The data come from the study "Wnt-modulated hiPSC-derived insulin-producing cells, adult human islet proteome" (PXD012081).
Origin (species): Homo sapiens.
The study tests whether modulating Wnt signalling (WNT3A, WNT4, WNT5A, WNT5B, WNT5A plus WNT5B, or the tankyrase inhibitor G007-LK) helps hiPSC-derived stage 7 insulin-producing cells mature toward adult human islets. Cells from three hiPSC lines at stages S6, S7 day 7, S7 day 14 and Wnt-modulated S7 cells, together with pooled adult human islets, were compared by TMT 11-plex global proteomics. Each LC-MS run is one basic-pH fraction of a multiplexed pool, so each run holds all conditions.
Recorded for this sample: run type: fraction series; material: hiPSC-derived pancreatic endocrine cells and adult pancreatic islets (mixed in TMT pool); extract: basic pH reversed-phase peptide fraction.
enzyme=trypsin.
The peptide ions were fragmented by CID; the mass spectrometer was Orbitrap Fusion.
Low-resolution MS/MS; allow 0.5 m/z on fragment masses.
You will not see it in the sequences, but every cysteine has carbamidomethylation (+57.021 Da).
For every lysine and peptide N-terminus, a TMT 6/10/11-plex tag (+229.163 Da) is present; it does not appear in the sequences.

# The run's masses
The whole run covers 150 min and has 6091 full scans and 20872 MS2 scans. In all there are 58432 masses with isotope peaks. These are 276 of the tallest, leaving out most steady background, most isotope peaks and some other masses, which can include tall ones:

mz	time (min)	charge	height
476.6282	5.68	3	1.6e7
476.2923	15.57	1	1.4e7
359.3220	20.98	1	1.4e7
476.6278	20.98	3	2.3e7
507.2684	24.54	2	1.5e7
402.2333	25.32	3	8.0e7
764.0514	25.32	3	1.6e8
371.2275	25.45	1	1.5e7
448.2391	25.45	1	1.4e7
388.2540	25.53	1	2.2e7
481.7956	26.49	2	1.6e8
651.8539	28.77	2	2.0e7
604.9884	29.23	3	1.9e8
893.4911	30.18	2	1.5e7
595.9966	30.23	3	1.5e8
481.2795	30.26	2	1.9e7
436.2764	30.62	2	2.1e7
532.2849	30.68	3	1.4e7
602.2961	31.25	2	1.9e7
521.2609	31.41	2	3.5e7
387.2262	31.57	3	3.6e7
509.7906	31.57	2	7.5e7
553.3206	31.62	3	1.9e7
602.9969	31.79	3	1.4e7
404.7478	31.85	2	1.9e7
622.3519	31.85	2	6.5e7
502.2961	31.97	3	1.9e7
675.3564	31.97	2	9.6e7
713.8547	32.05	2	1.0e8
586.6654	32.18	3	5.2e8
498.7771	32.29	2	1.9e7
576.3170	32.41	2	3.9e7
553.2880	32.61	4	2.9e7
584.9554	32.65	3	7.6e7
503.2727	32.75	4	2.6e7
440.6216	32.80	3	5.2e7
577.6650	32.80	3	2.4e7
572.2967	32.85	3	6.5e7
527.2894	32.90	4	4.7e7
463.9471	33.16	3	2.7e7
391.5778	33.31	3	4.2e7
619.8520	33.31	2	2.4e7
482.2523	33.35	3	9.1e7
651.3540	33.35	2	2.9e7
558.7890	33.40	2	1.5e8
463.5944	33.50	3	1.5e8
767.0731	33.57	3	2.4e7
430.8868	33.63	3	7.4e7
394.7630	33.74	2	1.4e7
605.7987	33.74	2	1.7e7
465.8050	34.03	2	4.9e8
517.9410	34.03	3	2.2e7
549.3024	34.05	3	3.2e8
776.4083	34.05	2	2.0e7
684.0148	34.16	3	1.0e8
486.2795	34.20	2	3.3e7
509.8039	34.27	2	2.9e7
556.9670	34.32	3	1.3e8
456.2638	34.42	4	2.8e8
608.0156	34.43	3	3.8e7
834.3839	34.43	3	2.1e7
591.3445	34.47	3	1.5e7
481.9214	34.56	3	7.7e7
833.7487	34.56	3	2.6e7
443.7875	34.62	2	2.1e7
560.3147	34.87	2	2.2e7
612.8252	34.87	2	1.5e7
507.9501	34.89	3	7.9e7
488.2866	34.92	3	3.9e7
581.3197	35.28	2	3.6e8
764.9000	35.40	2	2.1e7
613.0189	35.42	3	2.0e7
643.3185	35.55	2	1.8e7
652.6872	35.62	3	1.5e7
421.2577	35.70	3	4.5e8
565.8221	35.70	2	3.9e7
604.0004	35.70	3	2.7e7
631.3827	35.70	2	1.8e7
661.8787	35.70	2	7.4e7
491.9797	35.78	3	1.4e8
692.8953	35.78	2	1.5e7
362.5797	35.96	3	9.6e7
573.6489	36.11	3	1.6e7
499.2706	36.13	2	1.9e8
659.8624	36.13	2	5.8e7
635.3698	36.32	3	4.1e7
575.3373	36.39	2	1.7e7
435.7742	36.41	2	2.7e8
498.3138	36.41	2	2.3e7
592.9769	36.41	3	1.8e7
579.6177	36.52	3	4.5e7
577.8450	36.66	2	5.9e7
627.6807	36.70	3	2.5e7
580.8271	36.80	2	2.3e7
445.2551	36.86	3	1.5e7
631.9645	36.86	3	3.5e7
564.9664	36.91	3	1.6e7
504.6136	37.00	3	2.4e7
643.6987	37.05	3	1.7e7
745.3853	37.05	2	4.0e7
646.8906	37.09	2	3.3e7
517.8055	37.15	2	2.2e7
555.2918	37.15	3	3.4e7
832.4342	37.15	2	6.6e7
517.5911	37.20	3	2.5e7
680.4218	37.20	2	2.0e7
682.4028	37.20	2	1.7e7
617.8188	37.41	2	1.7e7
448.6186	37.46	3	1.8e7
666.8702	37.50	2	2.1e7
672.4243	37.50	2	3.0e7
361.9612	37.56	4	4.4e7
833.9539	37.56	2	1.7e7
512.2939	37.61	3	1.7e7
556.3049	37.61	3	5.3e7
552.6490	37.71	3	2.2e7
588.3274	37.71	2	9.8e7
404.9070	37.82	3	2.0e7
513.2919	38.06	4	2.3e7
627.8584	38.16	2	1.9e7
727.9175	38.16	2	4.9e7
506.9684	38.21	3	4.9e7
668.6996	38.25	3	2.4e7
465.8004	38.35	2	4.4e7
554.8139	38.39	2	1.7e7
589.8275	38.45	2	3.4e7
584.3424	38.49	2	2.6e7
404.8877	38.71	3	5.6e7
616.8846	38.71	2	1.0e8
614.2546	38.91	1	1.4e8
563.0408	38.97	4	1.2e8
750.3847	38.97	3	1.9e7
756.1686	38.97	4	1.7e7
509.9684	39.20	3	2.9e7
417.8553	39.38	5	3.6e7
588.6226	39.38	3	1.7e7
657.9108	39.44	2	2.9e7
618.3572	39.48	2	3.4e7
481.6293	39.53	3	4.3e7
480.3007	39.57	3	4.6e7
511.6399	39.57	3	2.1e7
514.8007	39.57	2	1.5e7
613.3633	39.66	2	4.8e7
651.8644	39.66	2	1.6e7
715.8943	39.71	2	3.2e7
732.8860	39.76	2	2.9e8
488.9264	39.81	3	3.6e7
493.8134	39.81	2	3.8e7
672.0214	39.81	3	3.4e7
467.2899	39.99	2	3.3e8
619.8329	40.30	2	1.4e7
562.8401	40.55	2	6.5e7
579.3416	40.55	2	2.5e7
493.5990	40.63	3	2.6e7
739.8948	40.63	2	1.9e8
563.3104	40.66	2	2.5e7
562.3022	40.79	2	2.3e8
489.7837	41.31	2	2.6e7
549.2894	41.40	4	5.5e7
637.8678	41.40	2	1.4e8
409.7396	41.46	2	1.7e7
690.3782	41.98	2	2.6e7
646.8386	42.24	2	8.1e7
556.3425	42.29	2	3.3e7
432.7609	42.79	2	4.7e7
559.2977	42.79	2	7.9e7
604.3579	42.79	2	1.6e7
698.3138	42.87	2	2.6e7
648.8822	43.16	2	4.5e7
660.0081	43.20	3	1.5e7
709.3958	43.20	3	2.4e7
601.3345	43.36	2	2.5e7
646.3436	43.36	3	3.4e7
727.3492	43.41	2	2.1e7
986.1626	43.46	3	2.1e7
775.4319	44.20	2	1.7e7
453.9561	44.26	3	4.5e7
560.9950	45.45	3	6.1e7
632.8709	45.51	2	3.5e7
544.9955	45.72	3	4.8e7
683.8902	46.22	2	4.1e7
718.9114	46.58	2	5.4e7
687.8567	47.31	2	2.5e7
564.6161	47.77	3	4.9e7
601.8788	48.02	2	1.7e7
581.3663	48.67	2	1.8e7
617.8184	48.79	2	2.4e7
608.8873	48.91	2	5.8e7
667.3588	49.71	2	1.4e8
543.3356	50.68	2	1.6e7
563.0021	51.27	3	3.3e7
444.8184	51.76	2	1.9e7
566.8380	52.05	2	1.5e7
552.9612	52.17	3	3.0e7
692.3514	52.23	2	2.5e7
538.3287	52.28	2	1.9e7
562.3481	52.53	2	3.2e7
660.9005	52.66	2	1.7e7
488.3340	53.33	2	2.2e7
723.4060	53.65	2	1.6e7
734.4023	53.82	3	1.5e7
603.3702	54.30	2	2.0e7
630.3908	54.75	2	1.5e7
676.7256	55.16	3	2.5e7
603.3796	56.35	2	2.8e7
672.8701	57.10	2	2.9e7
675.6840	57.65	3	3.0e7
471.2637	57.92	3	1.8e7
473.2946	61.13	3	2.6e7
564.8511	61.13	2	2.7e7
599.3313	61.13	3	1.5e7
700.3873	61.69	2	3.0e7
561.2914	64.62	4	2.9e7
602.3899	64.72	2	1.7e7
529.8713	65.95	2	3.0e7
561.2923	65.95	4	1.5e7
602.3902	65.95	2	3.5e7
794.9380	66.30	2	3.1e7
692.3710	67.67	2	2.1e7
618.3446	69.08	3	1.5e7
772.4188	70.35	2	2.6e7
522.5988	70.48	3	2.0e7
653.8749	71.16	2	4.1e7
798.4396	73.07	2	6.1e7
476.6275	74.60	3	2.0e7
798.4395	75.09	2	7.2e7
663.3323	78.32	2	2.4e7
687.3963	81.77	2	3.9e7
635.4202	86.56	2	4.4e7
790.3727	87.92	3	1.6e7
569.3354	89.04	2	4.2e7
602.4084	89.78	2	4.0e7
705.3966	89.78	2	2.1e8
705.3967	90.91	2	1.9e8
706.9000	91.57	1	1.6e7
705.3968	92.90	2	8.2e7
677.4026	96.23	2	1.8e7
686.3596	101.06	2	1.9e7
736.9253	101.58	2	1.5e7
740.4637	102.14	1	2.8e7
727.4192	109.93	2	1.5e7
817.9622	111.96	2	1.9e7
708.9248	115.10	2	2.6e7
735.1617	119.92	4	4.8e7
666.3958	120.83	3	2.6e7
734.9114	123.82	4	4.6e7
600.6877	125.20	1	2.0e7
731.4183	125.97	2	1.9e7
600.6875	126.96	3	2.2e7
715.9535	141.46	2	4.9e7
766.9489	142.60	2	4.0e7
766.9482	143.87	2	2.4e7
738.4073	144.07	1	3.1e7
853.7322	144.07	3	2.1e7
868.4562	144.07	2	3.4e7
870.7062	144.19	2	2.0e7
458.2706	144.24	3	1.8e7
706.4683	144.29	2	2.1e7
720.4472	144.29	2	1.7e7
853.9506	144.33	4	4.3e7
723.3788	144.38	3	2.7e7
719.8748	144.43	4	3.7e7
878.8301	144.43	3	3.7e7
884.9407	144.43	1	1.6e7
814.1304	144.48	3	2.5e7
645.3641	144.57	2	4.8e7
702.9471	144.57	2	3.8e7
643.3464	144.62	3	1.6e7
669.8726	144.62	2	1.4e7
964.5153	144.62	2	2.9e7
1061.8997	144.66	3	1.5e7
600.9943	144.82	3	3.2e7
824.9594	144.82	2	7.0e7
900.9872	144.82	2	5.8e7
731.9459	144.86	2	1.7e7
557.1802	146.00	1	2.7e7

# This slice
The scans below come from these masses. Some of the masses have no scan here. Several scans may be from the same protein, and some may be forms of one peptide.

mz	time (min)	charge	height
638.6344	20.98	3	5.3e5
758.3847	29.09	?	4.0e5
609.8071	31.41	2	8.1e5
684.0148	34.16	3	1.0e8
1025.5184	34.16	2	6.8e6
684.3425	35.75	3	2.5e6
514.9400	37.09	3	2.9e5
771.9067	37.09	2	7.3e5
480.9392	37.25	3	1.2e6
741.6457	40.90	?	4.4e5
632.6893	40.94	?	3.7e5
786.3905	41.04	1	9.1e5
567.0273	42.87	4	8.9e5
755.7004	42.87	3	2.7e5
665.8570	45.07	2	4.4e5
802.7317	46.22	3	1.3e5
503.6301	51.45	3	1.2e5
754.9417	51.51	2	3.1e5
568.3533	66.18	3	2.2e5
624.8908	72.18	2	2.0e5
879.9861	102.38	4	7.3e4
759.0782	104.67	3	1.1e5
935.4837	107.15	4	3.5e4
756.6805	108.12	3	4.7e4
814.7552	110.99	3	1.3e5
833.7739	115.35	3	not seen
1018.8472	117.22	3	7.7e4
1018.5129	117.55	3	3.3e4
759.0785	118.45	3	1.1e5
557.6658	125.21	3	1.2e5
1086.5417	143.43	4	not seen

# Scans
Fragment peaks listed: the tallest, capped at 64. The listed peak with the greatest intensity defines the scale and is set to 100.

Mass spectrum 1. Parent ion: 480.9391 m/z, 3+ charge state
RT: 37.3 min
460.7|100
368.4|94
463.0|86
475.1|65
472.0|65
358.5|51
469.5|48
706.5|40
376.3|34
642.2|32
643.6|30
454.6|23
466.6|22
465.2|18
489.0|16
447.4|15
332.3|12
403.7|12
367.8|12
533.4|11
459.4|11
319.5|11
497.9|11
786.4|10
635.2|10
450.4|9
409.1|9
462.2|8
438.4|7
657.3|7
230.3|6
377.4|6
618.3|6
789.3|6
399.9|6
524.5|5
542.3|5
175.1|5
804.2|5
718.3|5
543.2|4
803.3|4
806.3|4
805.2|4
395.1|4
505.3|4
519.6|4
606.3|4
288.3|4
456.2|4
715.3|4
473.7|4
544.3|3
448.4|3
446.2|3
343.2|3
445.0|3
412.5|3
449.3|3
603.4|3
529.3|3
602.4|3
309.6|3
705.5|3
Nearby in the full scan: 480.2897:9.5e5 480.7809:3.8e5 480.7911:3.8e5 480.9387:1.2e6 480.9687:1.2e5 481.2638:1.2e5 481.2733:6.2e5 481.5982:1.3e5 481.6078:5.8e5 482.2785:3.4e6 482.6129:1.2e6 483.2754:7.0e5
Call: RSFDACVK [99%]
Source protein: Solute carrier family 12 member 7 (SLC12A7, Q9Y666)
What each peak is: b4^2 368.4 | y4 706.5 | y1 376.3 | b5^2 403.7 | b7^2 533.4 | y3 635.2 | y1 isotope 377.4 | b5 806.3 | b2-NH3 456.2

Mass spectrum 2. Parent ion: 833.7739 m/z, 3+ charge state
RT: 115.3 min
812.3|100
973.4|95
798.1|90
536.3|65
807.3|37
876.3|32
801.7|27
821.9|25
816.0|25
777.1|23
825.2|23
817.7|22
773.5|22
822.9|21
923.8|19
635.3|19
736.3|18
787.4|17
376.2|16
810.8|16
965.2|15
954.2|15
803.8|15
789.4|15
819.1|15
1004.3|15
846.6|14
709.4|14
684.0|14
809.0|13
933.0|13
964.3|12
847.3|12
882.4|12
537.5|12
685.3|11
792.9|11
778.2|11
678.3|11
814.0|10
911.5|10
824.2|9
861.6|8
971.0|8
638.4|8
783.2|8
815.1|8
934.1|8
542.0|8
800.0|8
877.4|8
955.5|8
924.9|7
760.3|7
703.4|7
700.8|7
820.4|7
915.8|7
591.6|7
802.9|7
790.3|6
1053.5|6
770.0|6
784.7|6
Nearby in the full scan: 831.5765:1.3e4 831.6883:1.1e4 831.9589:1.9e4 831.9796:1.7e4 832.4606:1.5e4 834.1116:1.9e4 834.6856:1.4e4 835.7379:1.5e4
Call: DGYIVVGAGNNQQFATVCK [99%]
Source protein: Succinyl-CoA:glutarate CoA-transferase (SUGCT, Q9HAC7)
What each peak is: y13^2 812.3 | b17-H2O^2 973.4 | y2 536.3 | y5 807.3 | b6 876.3 | b5 777.1 | b13^2 773.5 | y3 635.3 | y4 736.3 | y1 376.2 | y5-H2O 789.4 | b8 1004.3 | b12^2 709.4 | b16^2 933.0 | b15^2 882.4 | y2 isotope 537.5 | b5 isotope 778.2 | b4 678.3 | y15^2 911.5 | b6 isotope 877.4 | b18-H2O^2 1053.5

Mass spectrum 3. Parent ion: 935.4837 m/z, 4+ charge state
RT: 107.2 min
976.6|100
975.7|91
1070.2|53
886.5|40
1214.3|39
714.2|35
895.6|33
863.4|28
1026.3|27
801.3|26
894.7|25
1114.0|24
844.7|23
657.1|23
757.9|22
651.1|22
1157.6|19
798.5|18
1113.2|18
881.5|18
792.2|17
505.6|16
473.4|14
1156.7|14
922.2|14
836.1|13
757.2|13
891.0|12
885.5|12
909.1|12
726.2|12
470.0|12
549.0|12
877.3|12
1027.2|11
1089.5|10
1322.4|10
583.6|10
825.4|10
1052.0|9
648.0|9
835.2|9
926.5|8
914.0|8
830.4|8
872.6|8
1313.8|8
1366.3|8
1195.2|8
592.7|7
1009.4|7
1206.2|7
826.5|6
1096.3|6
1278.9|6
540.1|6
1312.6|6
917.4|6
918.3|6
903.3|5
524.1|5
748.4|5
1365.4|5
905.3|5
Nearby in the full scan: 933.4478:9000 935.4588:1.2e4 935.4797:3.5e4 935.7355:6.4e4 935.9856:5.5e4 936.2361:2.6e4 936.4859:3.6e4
Call: RLAALALASSENSSSTPEECEEMSEKPK [99%]
Source protein: Nucleolar protein 56 (NOP56, O00567)
What each peak is: y14^2 1070.2 | y17^2 1214.3 | b12^2 714.2 | b14^2 801.3 | b15^2 844.7 | b11^2 657.1 | y9^2 798.5 | b8^2 505.6 | y2 473.4 | b7^2 470.0 | b9^2 549.0 | y19^2 1322.4 | b6 825.4 | y3 830.4 | b10^2 592.7 | b6 isotope 826.5 | y18^2 1278.9 | y5^2 524.1

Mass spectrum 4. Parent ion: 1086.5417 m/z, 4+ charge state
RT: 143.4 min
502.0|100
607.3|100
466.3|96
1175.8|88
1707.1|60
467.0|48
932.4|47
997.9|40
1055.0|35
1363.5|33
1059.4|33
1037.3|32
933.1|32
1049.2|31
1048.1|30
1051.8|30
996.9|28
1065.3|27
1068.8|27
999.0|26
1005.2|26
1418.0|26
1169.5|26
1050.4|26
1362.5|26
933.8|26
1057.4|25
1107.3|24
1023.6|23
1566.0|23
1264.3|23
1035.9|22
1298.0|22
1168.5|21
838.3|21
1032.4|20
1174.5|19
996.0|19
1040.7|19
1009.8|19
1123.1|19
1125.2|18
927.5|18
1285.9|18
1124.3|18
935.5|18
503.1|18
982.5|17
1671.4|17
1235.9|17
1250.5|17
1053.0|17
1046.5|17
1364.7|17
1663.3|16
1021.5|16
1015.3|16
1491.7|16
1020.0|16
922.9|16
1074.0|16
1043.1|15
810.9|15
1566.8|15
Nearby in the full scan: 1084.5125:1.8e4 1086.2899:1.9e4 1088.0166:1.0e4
Call: YMAENPTAGVVQEEEEDNLEYDSDGNPIAPTKK picked at isotope +2 [60%]; YMAEN[Deamidated]PTAGVVQEEEEDNLEYDSDGNPIAPTKK picked at isotope +1 [5%]; YMAENPTAGVVQ[Deamidated]EEEEDNLEYDSDGNPIAPTKK picked at isotope +1 [5%]
The extra dalton could be deamidation or an isotope peak.
Source protein: ATP-dependent RNA helicase DDX42 (DDX42, Q86XP3), if the peptide is right
What each peak is (first sequence): y5^2 502.0 | y4^2 466.3 | y13^2 932.4 | b11 1362.5 | b5 838.3 | b6 935.5

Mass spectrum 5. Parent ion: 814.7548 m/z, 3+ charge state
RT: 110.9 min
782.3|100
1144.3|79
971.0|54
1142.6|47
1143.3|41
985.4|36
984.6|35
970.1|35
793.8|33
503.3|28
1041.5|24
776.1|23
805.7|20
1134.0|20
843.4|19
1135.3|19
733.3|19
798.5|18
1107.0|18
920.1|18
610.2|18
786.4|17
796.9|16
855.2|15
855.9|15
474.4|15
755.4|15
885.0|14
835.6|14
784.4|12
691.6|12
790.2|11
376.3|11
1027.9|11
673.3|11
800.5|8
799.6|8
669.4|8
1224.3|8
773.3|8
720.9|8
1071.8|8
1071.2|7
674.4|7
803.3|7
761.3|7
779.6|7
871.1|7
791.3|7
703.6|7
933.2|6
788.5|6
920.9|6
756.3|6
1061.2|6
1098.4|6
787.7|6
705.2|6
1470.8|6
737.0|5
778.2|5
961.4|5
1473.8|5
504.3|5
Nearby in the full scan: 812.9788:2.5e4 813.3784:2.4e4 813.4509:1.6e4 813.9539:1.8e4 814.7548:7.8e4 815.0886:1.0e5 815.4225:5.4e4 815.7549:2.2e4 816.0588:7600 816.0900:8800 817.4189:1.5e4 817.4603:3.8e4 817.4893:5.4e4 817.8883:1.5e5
Call: ASDTEAGKYQCVAELWR [99%]
Source protein: Immunoglobulin superfamily member 3 (IGSF3, O75054)
What each peak is: y14^2 971.0 | b14^2 985.4 | b3 503.3 | b15^2 1041.5 | b7-H2O 843.4 | b5 733.3 | y13^2 920.1 | b8^2 610.2 | b6-H2O 786.4 | y12^2 855.2 | y3 474.4 | b10^2 or y6-H2O 755.4 | b12^2 885.0 | b11^2 835.6 | b9^2 691.6 | y15^2 1027.9 | y6 773.3 | y16^2 1071.8 | b3 isotope 504.3

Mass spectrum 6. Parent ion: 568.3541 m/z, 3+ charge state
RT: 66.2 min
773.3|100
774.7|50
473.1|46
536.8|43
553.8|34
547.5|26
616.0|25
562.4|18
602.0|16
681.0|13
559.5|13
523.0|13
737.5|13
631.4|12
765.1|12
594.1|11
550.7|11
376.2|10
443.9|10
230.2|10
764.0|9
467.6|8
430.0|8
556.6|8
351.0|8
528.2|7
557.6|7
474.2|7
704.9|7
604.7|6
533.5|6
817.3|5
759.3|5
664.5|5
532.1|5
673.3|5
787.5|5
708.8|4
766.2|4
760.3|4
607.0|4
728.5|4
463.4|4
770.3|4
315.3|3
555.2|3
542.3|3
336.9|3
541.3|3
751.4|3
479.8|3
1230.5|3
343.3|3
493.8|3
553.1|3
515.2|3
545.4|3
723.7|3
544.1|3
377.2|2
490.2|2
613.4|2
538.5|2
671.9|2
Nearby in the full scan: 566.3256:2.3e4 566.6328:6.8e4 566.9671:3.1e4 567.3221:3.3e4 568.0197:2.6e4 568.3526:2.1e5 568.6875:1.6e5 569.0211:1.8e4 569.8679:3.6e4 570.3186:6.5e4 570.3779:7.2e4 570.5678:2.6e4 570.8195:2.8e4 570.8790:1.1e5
Call: LKWGEGTPK [99%]
Source protein: Fibronectin type-III domain-containing protein 3A (FNDC3A, Q9Y2H6)
What each peak is: y2 473.1 | b5^2 536.8 | b7^2 616.0 | prec-H2O^3 562.4 | y8^2 681.0 | y4 631.4 | y1 376.2 | b3^2 443.9 | y2 isotope 474.2 | y6 817.3 | b8^2 664.5 | a1 315.3 | b1 343.3 | y1 isotope 377.2

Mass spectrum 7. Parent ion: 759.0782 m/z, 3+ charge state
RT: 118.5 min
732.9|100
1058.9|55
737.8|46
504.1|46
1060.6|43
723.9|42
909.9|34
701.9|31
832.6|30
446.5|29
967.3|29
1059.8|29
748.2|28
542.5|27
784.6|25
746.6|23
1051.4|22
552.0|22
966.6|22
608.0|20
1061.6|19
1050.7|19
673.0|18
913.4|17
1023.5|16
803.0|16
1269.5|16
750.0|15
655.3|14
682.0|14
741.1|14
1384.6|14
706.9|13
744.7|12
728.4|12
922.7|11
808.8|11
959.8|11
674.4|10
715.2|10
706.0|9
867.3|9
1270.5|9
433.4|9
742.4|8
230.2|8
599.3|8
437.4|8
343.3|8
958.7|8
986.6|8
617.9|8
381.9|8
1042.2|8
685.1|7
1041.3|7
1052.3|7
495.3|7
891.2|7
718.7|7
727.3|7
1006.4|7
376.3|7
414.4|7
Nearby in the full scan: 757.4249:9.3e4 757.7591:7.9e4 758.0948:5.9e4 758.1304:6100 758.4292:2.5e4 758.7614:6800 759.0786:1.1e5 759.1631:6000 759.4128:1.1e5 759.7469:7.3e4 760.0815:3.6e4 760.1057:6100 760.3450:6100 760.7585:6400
Call: IAQLEEQLDN[Deamidated]ETKER [99%]
Source protein: Myosin-9 (MYH9, P35579)
What each peak is: y6^2 504.1 | y5^2 446.5 | y14^2 967.3 | b3 542.5 | b5 784.6 | y10^2 746.6 | b14^2 1051.4 | y9-H2O^2 673.0 | b6 913.4 | b4 655.3 | y9^2 682.0 | b10 1384.6 | y13-H2O^2 922.7 | b1 343.3 | b13^2 986.6 | y8^2 617.9 | y4^2 381.9 | b14-H2O^2 1042.2 | y6 1006.4 | b2 414.4

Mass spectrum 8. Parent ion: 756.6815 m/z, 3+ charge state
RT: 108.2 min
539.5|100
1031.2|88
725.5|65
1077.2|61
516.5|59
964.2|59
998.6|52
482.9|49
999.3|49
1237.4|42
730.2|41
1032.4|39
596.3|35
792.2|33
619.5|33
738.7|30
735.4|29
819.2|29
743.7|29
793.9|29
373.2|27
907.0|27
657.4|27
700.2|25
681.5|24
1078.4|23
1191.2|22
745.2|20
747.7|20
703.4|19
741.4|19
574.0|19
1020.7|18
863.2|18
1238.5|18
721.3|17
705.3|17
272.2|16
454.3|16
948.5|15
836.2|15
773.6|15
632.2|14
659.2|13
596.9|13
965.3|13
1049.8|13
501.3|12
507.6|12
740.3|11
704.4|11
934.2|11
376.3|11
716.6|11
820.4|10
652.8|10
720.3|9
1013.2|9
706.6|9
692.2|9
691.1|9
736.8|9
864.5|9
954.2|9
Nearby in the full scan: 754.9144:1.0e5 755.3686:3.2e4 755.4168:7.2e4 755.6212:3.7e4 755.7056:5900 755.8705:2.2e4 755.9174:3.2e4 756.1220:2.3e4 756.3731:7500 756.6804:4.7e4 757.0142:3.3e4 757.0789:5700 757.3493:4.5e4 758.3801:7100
Call: SGAMEMAGLCPAACMQTPR [99%]
Source protein: FAST kinase domain-containing protein 5, mitochondrial (FASTKD5, Q7L8L6)
What each peak is: b9^2 539.5 | y9 1031.2 | b9 1077.2 | y9^2 516.5 | b8 964.2 | b17^2 998.6 | b10 1237.4 | y9 isotope 1032.4 | y10^2 596.3 | y6 792.2 | b10^2 619.5 | b13^2 738.7 | y3 373.2 | y12^2 681.5 | b9 isotope 1078.4 | y10 1191.2 | b12^2 703.4 | y7 863.2 | b10 isotope 1238.5 | b5 705.3 | y2 272.2 | b16^2 948.5 | b6 836.2 | y5 632.2 | b8 isotope 965.3 | y4 501.3 | y8 934.2 | y13^2 716.6 | y11^2 652.8

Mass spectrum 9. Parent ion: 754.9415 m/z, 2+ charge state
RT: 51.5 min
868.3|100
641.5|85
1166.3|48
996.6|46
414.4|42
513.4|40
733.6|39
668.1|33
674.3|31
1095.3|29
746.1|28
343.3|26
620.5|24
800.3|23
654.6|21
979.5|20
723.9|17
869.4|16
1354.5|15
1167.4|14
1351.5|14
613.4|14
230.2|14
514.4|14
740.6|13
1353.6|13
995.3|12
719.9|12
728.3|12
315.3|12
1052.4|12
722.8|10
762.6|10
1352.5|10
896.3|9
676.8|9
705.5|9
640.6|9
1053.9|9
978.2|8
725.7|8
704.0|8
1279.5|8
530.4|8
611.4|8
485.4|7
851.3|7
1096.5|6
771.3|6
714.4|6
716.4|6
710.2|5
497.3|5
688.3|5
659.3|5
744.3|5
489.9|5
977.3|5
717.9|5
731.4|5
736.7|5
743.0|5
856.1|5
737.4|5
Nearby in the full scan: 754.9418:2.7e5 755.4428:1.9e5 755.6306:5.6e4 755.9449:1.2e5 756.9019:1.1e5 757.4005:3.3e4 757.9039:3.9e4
Call: IAVQPGTVGPQGR [99%]
Source protein: Collagen alpha-2(IV) chain (COL4A2, P08572)
What each peak is: b4 641.5 | y10 996.6 | b2 414.4 | b3 513.4 | prec-H2O^2 746.1 | b1 343.3 | y10-NH3 979.5 | y6 613.4 | a1 315.3 | a3 485.4 | y7 714.4 | y5-NH3 497.3 | y10-H2O^2 489.9

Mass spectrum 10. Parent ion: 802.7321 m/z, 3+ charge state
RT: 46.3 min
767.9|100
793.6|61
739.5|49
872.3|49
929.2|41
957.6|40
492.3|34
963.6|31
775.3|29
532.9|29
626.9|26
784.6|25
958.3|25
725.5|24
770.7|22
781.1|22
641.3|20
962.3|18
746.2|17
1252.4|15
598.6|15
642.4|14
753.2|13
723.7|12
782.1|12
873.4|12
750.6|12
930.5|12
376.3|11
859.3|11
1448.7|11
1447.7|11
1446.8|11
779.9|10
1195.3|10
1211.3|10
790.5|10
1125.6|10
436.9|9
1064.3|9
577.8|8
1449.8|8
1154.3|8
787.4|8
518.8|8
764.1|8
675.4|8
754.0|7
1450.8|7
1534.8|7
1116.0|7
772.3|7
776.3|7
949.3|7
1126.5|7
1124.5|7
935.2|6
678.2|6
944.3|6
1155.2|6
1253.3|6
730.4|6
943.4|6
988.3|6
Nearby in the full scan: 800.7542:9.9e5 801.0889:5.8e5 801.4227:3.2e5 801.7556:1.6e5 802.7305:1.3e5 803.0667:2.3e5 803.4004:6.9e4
Call: RGPP[Oxidation]GAPGEMGPQGPPGEP[Oxidation]GFR [60%]; RGPPGAP[Oxidation]GEMGPQGPPGEP[Oxidation]GFR [10%]
The peaks do not settle the modification site.
Source protein: Collagen alpha-2(IV) chain (COL4A2, P08572), if the peptide is right
What each peak is (first sequence): b14^2 767.9 | b13^2 739.5 | y8 872.3 | y9 929.2 | b18^2 957.6 | y4 492.3 | y7 775.3 | b9^2 532.9 | b11^2 626.9 | b6 781.1 | b11 1252.4 | b10^2 598.6 | b6 isotope 782.1 | y8 isotope 873.4 | b10 1195.3 | y12 1211.3 | y8^2 436.9 | b9 1064.3 | y11^2 577.8 | y11 1154.3 | b12^2 675.4 | b14 1534.8 | y7 isotope 776.3 | b8 935.2 | y6 678.2 | y11 isotope 1155.2 | b11 isotope 1253.3 | b13-H2O^2 730.4

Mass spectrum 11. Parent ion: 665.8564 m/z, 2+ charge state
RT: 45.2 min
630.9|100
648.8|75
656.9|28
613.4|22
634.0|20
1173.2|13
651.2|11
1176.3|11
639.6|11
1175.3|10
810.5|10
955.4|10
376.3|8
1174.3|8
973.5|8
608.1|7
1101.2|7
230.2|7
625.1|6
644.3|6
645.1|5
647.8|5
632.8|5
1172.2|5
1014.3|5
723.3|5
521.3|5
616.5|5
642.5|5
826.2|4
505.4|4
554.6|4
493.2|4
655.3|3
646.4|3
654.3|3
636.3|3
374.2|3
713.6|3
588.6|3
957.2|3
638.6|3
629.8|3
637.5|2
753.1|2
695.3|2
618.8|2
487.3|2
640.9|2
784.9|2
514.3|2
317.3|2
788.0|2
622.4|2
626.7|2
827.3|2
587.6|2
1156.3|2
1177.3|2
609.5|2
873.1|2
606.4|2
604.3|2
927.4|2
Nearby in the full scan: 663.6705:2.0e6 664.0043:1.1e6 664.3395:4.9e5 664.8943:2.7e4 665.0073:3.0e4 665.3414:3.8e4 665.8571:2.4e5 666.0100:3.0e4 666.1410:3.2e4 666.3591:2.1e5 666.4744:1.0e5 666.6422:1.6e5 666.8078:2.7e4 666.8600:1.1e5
Call: SGFSSMEK [99%]
Source protein: Sacsin (SACS, Q9NZJ4)
What each peak is: prec-H2O^2 656.9 | y5 810.5 | b7 955.4 | y1 376.3 | b4 608.1 | y4 723.3 | b3 521.3 | b6 826.2 | y2 505.4 | a3 493.2 | y3 636.3 | b2 374.2 | b5 695.3 | y2-H2O 487.3 | b6 isotope 827.3

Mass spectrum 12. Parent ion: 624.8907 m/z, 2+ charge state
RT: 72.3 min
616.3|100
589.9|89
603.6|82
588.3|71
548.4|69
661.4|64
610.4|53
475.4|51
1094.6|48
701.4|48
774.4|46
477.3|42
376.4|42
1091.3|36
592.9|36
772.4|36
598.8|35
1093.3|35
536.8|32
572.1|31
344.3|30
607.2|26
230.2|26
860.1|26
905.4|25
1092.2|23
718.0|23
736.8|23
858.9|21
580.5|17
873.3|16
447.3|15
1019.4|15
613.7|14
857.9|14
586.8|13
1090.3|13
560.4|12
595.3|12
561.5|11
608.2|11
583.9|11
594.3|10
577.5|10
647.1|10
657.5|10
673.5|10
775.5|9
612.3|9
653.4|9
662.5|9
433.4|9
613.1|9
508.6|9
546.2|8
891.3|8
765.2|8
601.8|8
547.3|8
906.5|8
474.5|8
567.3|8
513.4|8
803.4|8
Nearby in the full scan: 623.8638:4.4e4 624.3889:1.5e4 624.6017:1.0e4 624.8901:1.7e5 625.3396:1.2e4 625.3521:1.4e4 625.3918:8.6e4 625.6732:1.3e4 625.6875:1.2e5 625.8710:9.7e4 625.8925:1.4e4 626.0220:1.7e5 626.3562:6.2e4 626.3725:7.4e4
Call: NMLLATK [99%]
Source protein: Transcription factor AP-2-alpha (TFAP2A, P05549) (or a close relative)
What each peak is: prec-H2O^2 616.3 | b3 588.3 | y3 548.4 | y4 661.4 | b2 475.4 | b4 701.4 | y5 774.4 | y2 477.3 | y1 376.4 | b5 772.4 | b1 344.3 | y6 905.4 | a2 447.3 | a3 560.4 | y5 isotope 775.5 | y4 isotope 662.5 | y6 isotope 906.5

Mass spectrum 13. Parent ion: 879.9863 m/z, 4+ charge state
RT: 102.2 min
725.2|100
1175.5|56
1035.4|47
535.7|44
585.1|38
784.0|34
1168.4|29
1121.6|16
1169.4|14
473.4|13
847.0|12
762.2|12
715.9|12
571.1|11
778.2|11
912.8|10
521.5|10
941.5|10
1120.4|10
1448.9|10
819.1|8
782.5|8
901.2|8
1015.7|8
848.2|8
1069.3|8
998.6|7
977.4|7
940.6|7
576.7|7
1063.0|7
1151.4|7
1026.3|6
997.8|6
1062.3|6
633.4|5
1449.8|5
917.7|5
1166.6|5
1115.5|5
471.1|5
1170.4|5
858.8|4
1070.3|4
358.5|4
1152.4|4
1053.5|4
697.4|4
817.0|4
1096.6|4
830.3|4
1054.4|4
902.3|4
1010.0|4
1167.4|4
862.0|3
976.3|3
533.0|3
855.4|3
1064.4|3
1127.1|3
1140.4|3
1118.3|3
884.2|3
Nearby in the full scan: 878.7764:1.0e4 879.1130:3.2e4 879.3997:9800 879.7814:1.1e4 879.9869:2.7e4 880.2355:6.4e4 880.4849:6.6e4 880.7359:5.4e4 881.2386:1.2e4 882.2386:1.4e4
Call: QKPQEVPQENGMEDPSISFSKPK [99%]
Source protein: Nucleolar protein 56 (NOP56, O00567)
What each peak is: y9^2 725.2 | y17^2 1175.5 | b14^2 1035.4 | b5^2 535.7 | b6^2 585.1 | y17^3 784.0 | y2 473.4 | y11^2 847.0 | b9^2 762.2 | y12^2 or b12^2 912.8 | y13^2 941.5 | y9 1448.9 | b10^2 819.1 | y10^2 782.5 | b4 940.6 | y9 isotope 1449.8 | y4 917.7 | y5^2 533.0

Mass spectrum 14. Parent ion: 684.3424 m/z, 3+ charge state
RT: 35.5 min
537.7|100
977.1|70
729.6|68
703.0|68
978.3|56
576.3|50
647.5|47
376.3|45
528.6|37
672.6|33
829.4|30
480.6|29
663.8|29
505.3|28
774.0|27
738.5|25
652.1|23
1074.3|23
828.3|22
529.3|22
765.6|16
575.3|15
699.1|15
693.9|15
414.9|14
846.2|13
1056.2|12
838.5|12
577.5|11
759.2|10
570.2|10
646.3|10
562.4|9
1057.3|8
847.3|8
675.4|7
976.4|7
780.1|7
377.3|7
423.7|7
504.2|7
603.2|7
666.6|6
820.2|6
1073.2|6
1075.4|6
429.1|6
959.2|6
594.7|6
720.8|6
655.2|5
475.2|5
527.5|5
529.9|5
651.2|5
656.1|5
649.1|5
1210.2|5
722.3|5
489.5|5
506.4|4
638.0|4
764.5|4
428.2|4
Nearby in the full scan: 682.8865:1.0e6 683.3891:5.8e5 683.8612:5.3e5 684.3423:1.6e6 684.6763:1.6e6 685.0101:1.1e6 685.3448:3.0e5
Call: NTDQASMPDNTAAQ[Deamidated]K [98%]
Source protein: Myosin-9 (MYH9, P35579) (or a close relative)
What each peak is: y8^2 or b8^2 537.7 | b7 or y7 977.1 | b11^2 703.0 | y3 576.3 | y4 647.5 | y1 376.3 | b8-H2O^2 or y8-H2O^2 528.6 | y2 505.3 | b13^2 774.0 | b12^2 738.5 | b10^2 652.1 | b8 or y8 1074.3 | b6-H2O 828.3 | b11-H2O^2 693.9 | b6 846.2 | b14^2 838.5 | b5 759.2 | b6 isotope 847.3 | y1 isotope 377.3 | y9^2 603.2 | y2 isotope 506.4

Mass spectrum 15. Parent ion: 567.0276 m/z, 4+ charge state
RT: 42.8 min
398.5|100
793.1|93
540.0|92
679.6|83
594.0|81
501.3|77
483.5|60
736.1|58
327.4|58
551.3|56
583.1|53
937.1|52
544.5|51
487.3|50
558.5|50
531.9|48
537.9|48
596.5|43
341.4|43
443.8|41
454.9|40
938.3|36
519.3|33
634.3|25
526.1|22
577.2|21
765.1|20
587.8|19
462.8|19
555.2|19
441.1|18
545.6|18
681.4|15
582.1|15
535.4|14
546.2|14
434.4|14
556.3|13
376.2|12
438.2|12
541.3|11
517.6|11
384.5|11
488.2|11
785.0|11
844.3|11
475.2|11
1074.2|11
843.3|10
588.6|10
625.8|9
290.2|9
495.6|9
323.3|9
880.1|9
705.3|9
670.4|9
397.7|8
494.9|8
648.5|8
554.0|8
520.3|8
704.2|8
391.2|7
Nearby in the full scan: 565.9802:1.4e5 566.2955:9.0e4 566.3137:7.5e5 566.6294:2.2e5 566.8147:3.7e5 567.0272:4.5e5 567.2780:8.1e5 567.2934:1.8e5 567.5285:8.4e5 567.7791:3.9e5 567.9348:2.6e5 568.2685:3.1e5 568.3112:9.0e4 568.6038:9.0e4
Call: QEGHNLGLLHGDMDQSER [99%]
Source protein: ATP-dependent RNA helicase DDX42 (DDX42, Q86XP3)
What each peak is: b5^2 398.5 | y14^2 793.1 | b8^2 540.0 | y12^2 679.6 | y16^3 or y10^2 594.0 | b7^2 483.5 | y13^2 736.1 | b14^3 583.1 | b2 487.3 | y9^2 537.9 | b9^2 596.5 | b4^2 341.4 | b10^3 443.8 | b6^2 454.9 | y4 519.3 | y5 634.3 | b4 681.4 | y11^3 434.4 | b2 isotope 488.2 | y4 isotope 520.3 | y3 391.2

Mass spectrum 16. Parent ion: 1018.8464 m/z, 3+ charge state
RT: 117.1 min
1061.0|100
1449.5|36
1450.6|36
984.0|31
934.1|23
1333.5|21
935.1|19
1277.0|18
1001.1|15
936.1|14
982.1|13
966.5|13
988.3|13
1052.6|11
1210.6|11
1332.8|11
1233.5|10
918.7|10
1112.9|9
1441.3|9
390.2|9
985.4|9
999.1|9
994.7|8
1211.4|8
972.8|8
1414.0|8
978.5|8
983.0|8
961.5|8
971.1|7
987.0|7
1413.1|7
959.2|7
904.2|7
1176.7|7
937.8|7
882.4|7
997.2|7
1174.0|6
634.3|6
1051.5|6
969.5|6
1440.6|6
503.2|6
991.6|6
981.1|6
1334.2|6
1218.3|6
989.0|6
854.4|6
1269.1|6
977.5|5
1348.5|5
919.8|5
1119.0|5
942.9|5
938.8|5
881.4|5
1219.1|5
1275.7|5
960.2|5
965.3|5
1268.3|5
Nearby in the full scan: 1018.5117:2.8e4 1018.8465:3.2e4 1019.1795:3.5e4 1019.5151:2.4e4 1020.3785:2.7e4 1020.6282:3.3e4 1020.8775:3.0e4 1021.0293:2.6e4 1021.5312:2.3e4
Call: CIMGQDGTSLGKECVQQLAENTR picked at isotope +1 [65%]; CIMGQDGTSLGKECVQ[Deamidated]QLAENTR [5%]; CIMGQDGTSLGKECVQQ[Deamidated]LAENTR [5%]
Source protein: Serine palmitoyltransferase 2 (SPTLC2, O15270), if the peptide is right
What each peak is (first sequence): y17^2 1061.0 | y20^2 1210.6 | b20^2 or y22^2 1332.8 | b13^2 918.7 | y3 or b1 390.2 | y15-H2O^2 972.8 | b3 634.3 | b2 503.2 | b7 991.6 | b19^2 1268.3

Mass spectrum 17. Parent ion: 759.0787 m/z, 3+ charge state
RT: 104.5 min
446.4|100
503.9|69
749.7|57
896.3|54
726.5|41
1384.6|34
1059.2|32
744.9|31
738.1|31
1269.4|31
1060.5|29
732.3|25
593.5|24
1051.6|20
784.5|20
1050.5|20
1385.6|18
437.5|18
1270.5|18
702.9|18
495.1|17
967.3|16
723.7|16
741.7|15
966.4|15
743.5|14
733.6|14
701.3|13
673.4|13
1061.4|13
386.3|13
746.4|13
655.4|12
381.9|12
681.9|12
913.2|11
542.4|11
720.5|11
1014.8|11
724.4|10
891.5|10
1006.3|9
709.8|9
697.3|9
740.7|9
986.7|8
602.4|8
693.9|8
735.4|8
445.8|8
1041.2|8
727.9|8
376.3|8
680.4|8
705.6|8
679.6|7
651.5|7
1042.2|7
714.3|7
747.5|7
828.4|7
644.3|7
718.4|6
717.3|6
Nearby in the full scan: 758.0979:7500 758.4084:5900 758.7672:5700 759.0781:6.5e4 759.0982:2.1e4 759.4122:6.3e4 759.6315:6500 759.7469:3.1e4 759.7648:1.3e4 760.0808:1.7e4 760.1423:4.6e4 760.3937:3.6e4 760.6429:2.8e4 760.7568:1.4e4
Same precursor as scan 7, but 14 min earlier. Recurring here: scan 7's b13^2, y4^2, y5^2, y6, y6^2, y9^2, y10^2 and y14^2.
Call: IAQLEEQLDN[Deamidated]ETKER [98%]
Source protein: Myosin-9 (MYH9, P35579)
What each peak is: y5^2 446.4 | y6^2 503.9 | b10 1384.6 | b9 1269.4 | b5 784.5 | b10 isotope 1385.6 | b9 isotope 1270.5 | y14^2 967.3 | a2 386.3 | y10^2 746.4 | b4 655.4 | y4^2 381.9 | y9^2 681.9 | b3 542.4 | y5 891.5 | y6 1006.3 | b13^2 986.7 | y3-NH3 644.3

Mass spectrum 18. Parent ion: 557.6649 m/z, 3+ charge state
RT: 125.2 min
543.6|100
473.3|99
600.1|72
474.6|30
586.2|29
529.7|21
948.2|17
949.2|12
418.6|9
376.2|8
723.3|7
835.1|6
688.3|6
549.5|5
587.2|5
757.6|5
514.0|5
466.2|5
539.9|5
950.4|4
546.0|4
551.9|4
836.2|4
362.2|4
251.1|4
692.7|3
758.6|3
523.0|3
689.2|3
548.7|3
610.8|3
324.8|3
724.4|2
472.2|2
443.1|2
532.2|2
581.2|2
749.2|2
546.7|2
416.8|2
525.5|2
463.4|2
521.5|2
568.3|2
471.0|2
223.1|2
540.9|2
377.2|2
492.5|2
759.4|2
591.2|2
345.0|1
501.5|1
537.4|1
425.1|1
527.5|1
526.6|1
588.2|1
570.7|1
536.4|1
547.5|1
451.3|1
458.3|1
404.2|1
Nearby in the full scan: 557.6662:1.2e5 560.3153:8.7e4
Call: CGIQFLHLPK [99%]
Source protein: Glutathione S-transferase C-terminal domain-containing protein (GSTCD, Q8NEC7)
What each peak is: b7^2 543.6 | y2 473.3 | b8^2 600.1 | b6^2 474.6 | y3 586.2 | b6 948.2 | b6 isotope 949.2 | y5^2 418.6 | y1 376.2 | y4 723.3 | b5 835.1 | b4 688.3 | y3 isotope 587.2 | b4 isotope 689.2 | y4 isotope 724.4 | a3 532.2 | y1 isotope 377.2

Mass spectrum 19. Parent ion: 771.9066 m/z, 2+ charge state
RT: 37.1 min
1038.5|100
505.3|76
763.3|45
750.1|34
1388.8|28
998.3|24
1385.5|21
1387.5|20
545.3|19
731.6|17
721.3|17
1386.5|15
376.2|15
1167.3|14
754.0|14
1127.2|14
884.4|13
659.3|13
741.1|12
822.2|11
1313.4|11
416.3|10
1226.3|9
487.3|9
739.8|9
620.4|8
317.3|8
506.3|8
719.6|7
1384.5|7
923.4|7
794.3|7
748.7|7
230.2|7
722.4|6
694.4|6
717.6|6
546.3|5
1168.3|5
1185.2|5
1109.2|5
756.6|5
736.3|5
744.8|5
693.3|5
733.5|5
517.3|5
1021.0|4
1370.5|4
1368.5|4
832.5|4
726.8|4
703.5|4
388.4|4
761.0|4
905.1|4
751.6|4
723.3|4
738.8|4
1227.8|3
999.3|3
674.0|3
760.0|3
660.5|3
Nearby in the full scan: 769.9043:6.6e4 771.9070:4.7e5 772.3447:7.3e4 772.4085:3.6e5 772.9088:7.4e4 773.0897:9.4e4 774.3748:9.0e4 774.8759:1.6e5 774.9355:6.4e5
Call: SVENYTDEK [99%]
Source protein: Protein bicaudal D homolog 1 (BICD1, Q96G01)
What each peak is: b7 1038.5 | y2 505.3 | prec-H2O^2 763.3 | b3 545.3 | y4 721.3 | y1 376.2 | y5 884.4 | b4 659.3 | b5 822.2 | b2 416.3 | y2-H2O 487.3 | y3 620.4 | b1 317.3 | y2 isotope 506.3 | b6 923.4 | y4 isotope 722.4 | b3 isotope 546.3 | a3 517.3 | y4-H2O 703.5 | b4 isotope 660.5

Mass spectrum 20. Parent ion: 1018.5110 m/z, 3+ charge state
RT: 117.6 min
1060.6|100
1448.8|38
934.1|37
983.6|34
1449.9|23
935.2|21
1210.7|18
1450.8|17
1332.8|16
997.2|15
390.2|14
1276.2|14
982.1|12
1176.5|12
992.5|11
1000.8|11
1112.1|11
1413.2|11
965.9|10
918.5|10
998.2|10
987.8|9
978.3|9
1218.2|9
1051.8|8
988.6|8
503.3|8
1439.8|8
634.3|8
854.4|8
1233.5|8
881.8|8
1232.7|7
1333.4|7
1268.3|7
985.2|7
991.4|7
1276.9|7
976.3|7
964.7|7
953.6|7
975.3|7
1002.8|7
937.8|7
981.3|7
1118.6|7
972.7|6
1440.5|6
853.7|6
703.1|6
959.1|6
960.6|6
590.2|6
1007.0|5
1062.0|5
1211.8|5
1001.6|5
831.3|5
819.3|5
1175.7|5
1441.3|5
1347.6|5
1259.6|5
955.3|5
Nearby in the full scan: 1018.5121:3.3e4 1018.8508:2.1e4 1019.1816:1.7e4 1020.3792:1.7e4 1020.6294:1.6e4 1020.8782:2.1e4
Call: CIMGQDGTSLGKECVQQLAENTR [99%]
Source protein: Serine palmitoyltransferase 2 (SPTLC2, O15270)
What each peak is: y17^2 1060.6 | b6 934.1 | b6 isotope 935.2 | y20^2 1210.7 | y22^2 or b20^2 1332.8 | y3 or b1 390.2 | y21^2 1276.2 | b17^2 1176.5 | b16^2 1112.1 | b13^2 918.5 | b2 503.3 | b3 634.3 | b18^2 1232.7 | b19^2 1268.3 | b7 991.4 | y14^2 937.8 | y6 703.1 | y5 590.2 | y7 831.3 | b5 819.3 | y11 1347.6

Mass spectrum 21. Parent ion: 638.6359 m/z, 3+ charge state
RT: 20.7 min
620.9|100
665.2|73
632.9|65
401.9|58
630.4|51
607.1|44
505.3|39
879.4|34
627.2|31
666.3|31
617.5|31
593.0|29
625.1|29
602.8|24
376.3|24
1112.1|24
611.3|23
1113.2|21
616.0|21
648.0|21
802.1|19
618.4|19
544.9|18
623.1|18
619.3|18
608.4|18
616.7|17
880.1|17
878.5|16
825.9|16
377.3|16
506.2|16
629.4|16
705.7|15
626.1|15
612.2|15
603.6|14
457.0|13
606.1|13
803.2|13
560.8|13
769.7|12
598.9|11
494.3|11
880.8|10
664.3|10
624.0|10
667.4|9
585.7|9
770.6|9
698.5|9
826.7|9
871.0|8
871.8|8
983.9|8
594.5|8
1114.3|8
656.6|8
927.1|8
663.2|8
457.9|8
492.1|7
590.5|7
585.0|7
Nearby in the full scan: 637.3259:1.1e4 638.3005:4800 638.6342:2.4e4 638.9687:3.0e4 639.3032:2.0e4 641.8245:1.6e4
Call: CESGYTGQHCEK [99%]
Source protein: Tomoregulin-1 (TMEFF1, Q8IYR6)
What each peak is: y3 665.2 | prec-H2O^3 632.9 | y4^2 401.9 | y2 505.3 | y3 isotope 666.3 | b9^2 625.1 | y1 376.3 | y7^2 544.9 | y2 isotope 506.2 | b3 606.1 | b11^2 769.7 | y6^2 494.3 | y10^2 698.5 | b6 927.1 | b4 663.2

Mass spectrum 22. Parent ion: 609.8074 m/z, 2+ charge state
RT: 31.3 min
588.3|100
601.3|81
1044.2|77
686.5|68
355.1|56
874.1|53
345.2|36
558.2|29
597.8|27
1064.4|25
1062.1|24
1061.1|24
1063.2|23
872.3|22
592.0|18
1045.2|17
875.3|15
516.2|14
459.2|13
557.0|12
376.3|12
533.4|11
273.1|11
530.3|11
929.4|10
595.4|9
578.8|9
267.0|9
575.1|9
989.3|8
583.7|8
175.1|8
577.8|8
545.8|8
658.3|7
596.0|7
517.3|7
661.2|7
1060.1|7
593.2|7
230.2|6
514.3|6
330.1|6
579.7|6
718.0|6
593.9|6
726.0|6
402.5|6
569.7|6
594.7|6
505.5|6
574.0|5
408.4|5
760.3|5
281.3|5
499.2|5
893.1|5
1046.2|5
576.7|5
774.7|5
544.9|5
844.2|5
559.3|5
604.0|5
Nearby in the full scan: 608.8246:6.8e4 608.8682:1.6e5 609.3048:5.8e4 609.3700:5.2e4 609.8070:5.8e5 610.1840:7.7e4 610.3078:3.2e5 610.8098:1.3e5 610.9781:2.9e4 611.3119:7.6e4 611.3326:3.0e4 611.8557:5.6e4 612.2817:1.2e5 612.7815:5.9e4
Call: DGGVQWGDR [99%]
Source protein: Immunoglobulin superfamily member 3 (IGSF3, O75054)
What each peak is: b8 1044.2 | b5 686.5 | y8 874.1 | b1 345.2 | b4 558.2 | b6 872.3 | b8 isotope 1045.2 | y8 isotope 875.3 | y4-NH3 516.2 | b3 459.2 | y4 533.4 | y2-NH3 273.1 | a4 530.3 | b7 929.4 | y4^2 267.0 | y1 175.1 | a5 658.3 | y5 661.2 | y3-NH3 330.1 | y6 760.3 | b4 isotope 559.3

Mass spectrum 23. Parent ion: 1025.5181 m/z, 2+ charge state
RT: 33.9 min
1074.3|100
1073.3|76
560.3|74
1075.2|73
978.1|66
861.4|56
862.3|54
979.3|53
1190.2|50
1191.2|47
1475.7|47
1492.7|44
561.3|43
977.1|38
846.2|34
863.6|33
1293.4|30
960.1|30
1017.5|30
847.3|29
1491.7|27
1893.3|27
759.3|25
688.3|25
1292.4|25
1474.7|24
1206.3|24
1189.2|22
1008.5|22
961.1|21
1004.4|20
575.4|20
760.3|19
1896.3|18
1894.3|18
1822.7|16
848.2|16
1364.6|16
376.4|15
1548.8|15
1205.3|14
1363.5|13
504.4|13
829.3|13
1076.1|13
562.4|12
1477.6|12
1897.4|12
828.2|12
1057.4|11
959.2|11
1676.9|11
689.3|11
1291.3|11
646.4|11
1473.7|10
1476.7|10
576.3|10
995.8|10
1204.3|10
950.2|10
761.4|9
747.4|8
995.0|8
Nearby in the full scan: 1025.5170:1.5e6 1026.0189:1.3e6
Compared with scan 14, the neutral mass is about 0.98 Da lighter. The peaks in common include scan 14's b5, b6 and y1.
Call: NTDQASMPDNTAAQK [99%]
Source protein: Myosin-9 (MYH9, P35579) (or a close relative)
What each peak is: b8 1074.3 | y8 1073.3 | b3 560.3 | b8 isotope 1075.2 | y6 861.4 | b12 1475.7 | b7 977.1 | b6 846.2 | b5 759.3 | b4 688.3 | b9 1189.2 | y3 575.4 | y1 376.4 | y2 504.4 | b6-NH3 829.3 | b6-H2O 828.2 | b8-NH3 1057.4 | b4 isotope 689.3 | y10 1291.3 | y4 646.4 | b12 isotope 1476.7 | y3 isotope 576.3 | y9 1204.3 | y5 747.4

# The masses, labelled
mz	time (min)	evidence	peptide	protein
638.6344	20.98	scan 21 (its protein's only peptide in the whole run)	CESGYTGQHCEK	TMEFF1 (rests on one peptide)
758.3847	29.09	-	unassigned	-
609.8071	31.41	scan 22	DGGVQWGDR	IGSF3
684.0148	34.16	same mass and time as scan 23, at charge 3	NTDQASMPDNTAAQK	MYH9 (or a close relative)
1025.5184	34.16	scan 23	NTDQASMPDNTAAQK	MYH9 (or a close relative)
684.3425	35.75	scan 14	NTDQASMPDNTAAQ[Deamidated]K	MYH9 (or a close relative)
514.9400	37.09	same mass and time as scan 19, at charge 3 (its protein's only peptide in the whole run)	SVENYTDEK	BICD1 (rests on one peptide)
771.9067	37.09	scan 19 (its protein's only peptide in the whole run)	SVENYTDEK	BICD1 (rests on one peptide)
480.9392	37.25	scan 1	RSFDACVK	SLC12A7
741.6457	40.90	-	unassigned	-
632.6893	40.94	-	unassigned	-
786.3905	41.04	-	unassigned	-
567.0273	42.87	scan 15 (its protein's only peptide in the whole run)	QEGHNLGLLHGDMDQSER	DDX42 (rests on one peptide)
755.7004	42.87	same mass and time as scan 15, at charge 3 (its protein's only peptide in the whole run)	QEGHNLGLLHGDMDQSER	DDX42 (rests on one peptide)
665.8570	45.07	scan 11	SGFSSMEK	SACS
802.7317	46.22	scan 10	RGPP[Oxidation]GAPGEMGPQGPPGEP[Oxidation]GFR (uncertain)	COL4A2, if the peptide is right
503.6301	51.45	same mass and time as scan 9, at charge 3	IAVQPGTVGPQGR	COL4A2
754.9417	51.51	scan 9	IAVQPGTVGPQGR	COL4A2
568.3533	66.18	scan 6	LKWGEGTPK	FNDC3A
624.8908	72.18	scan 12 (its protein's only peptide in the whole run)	NMLLATK	TFAP2A (or a close relative) (rests on one peptide)
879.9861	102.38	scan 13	QKPQEVPQENGMEDPSISFSKPK	NOP56
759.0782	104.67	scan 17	IAQLEEQLDN[Deamidated]ETKER	MYH9
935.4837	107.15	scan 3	RLAALALASSENSSSTPEECEEMSEKPK	NOP56
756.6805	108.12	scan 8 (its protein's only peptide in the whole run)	SGAMEMAGLCPAACMQTPR	FASTKD5 (rests on one peptide)
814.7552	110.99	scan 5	ASDTEAGKYQCVAELWR	IGSF3
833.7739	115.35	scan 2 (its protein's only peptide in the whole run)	DGYIVVGAGNNQQFATVCK	SUGCT (rests on one peptide)
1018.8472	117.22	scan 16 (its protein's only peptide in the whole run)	CIMGQDGTSLGKECVQQLAENTR picked at isotope +1 (uncertain)	SPTLC2, if the peptide is right (rests on one peptide)
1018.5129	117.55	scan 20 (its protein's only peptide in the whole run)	CIMGQDGTSLGKECVQQLAENTR	SPTLC2 (rests on one peptide)
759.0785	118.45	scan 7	IAQLEEQLDN[Deamidated]ETKER	MYH9
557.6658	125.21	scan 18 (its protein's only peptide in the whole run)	CGIQFLHLPK	GSTCD (rests on one peptide)
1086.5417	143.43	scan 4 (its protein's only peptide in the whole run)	YMAENPTAGVVQEEEEDNLEYDSDGNPIAPTKK picked at isotope +2 (uncertain)	DDX42, if the peptide is right (rests on one peptide)

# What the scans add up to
- Scans 3 and 13: 2 peptides of Nucleolar protein 56 (NOP56, O00567). These scans cover residues 453-480 and 485-507 of its 594 residues.
- Scans 5 and 22: 2 peptides of Immunoglobulin superfamily member 3 (IGSF3, O75054). These scans cover residues 601-609 and 635-651 of its 1194 residues.
- Scans 7, 14, 17 and 23: 2 peptides of Myosin-9 (MYH9, P35579). These scans cover residues 359-373 and 1816-1830 of its 1960 residues. 1 of the peptides could also come from a close relative.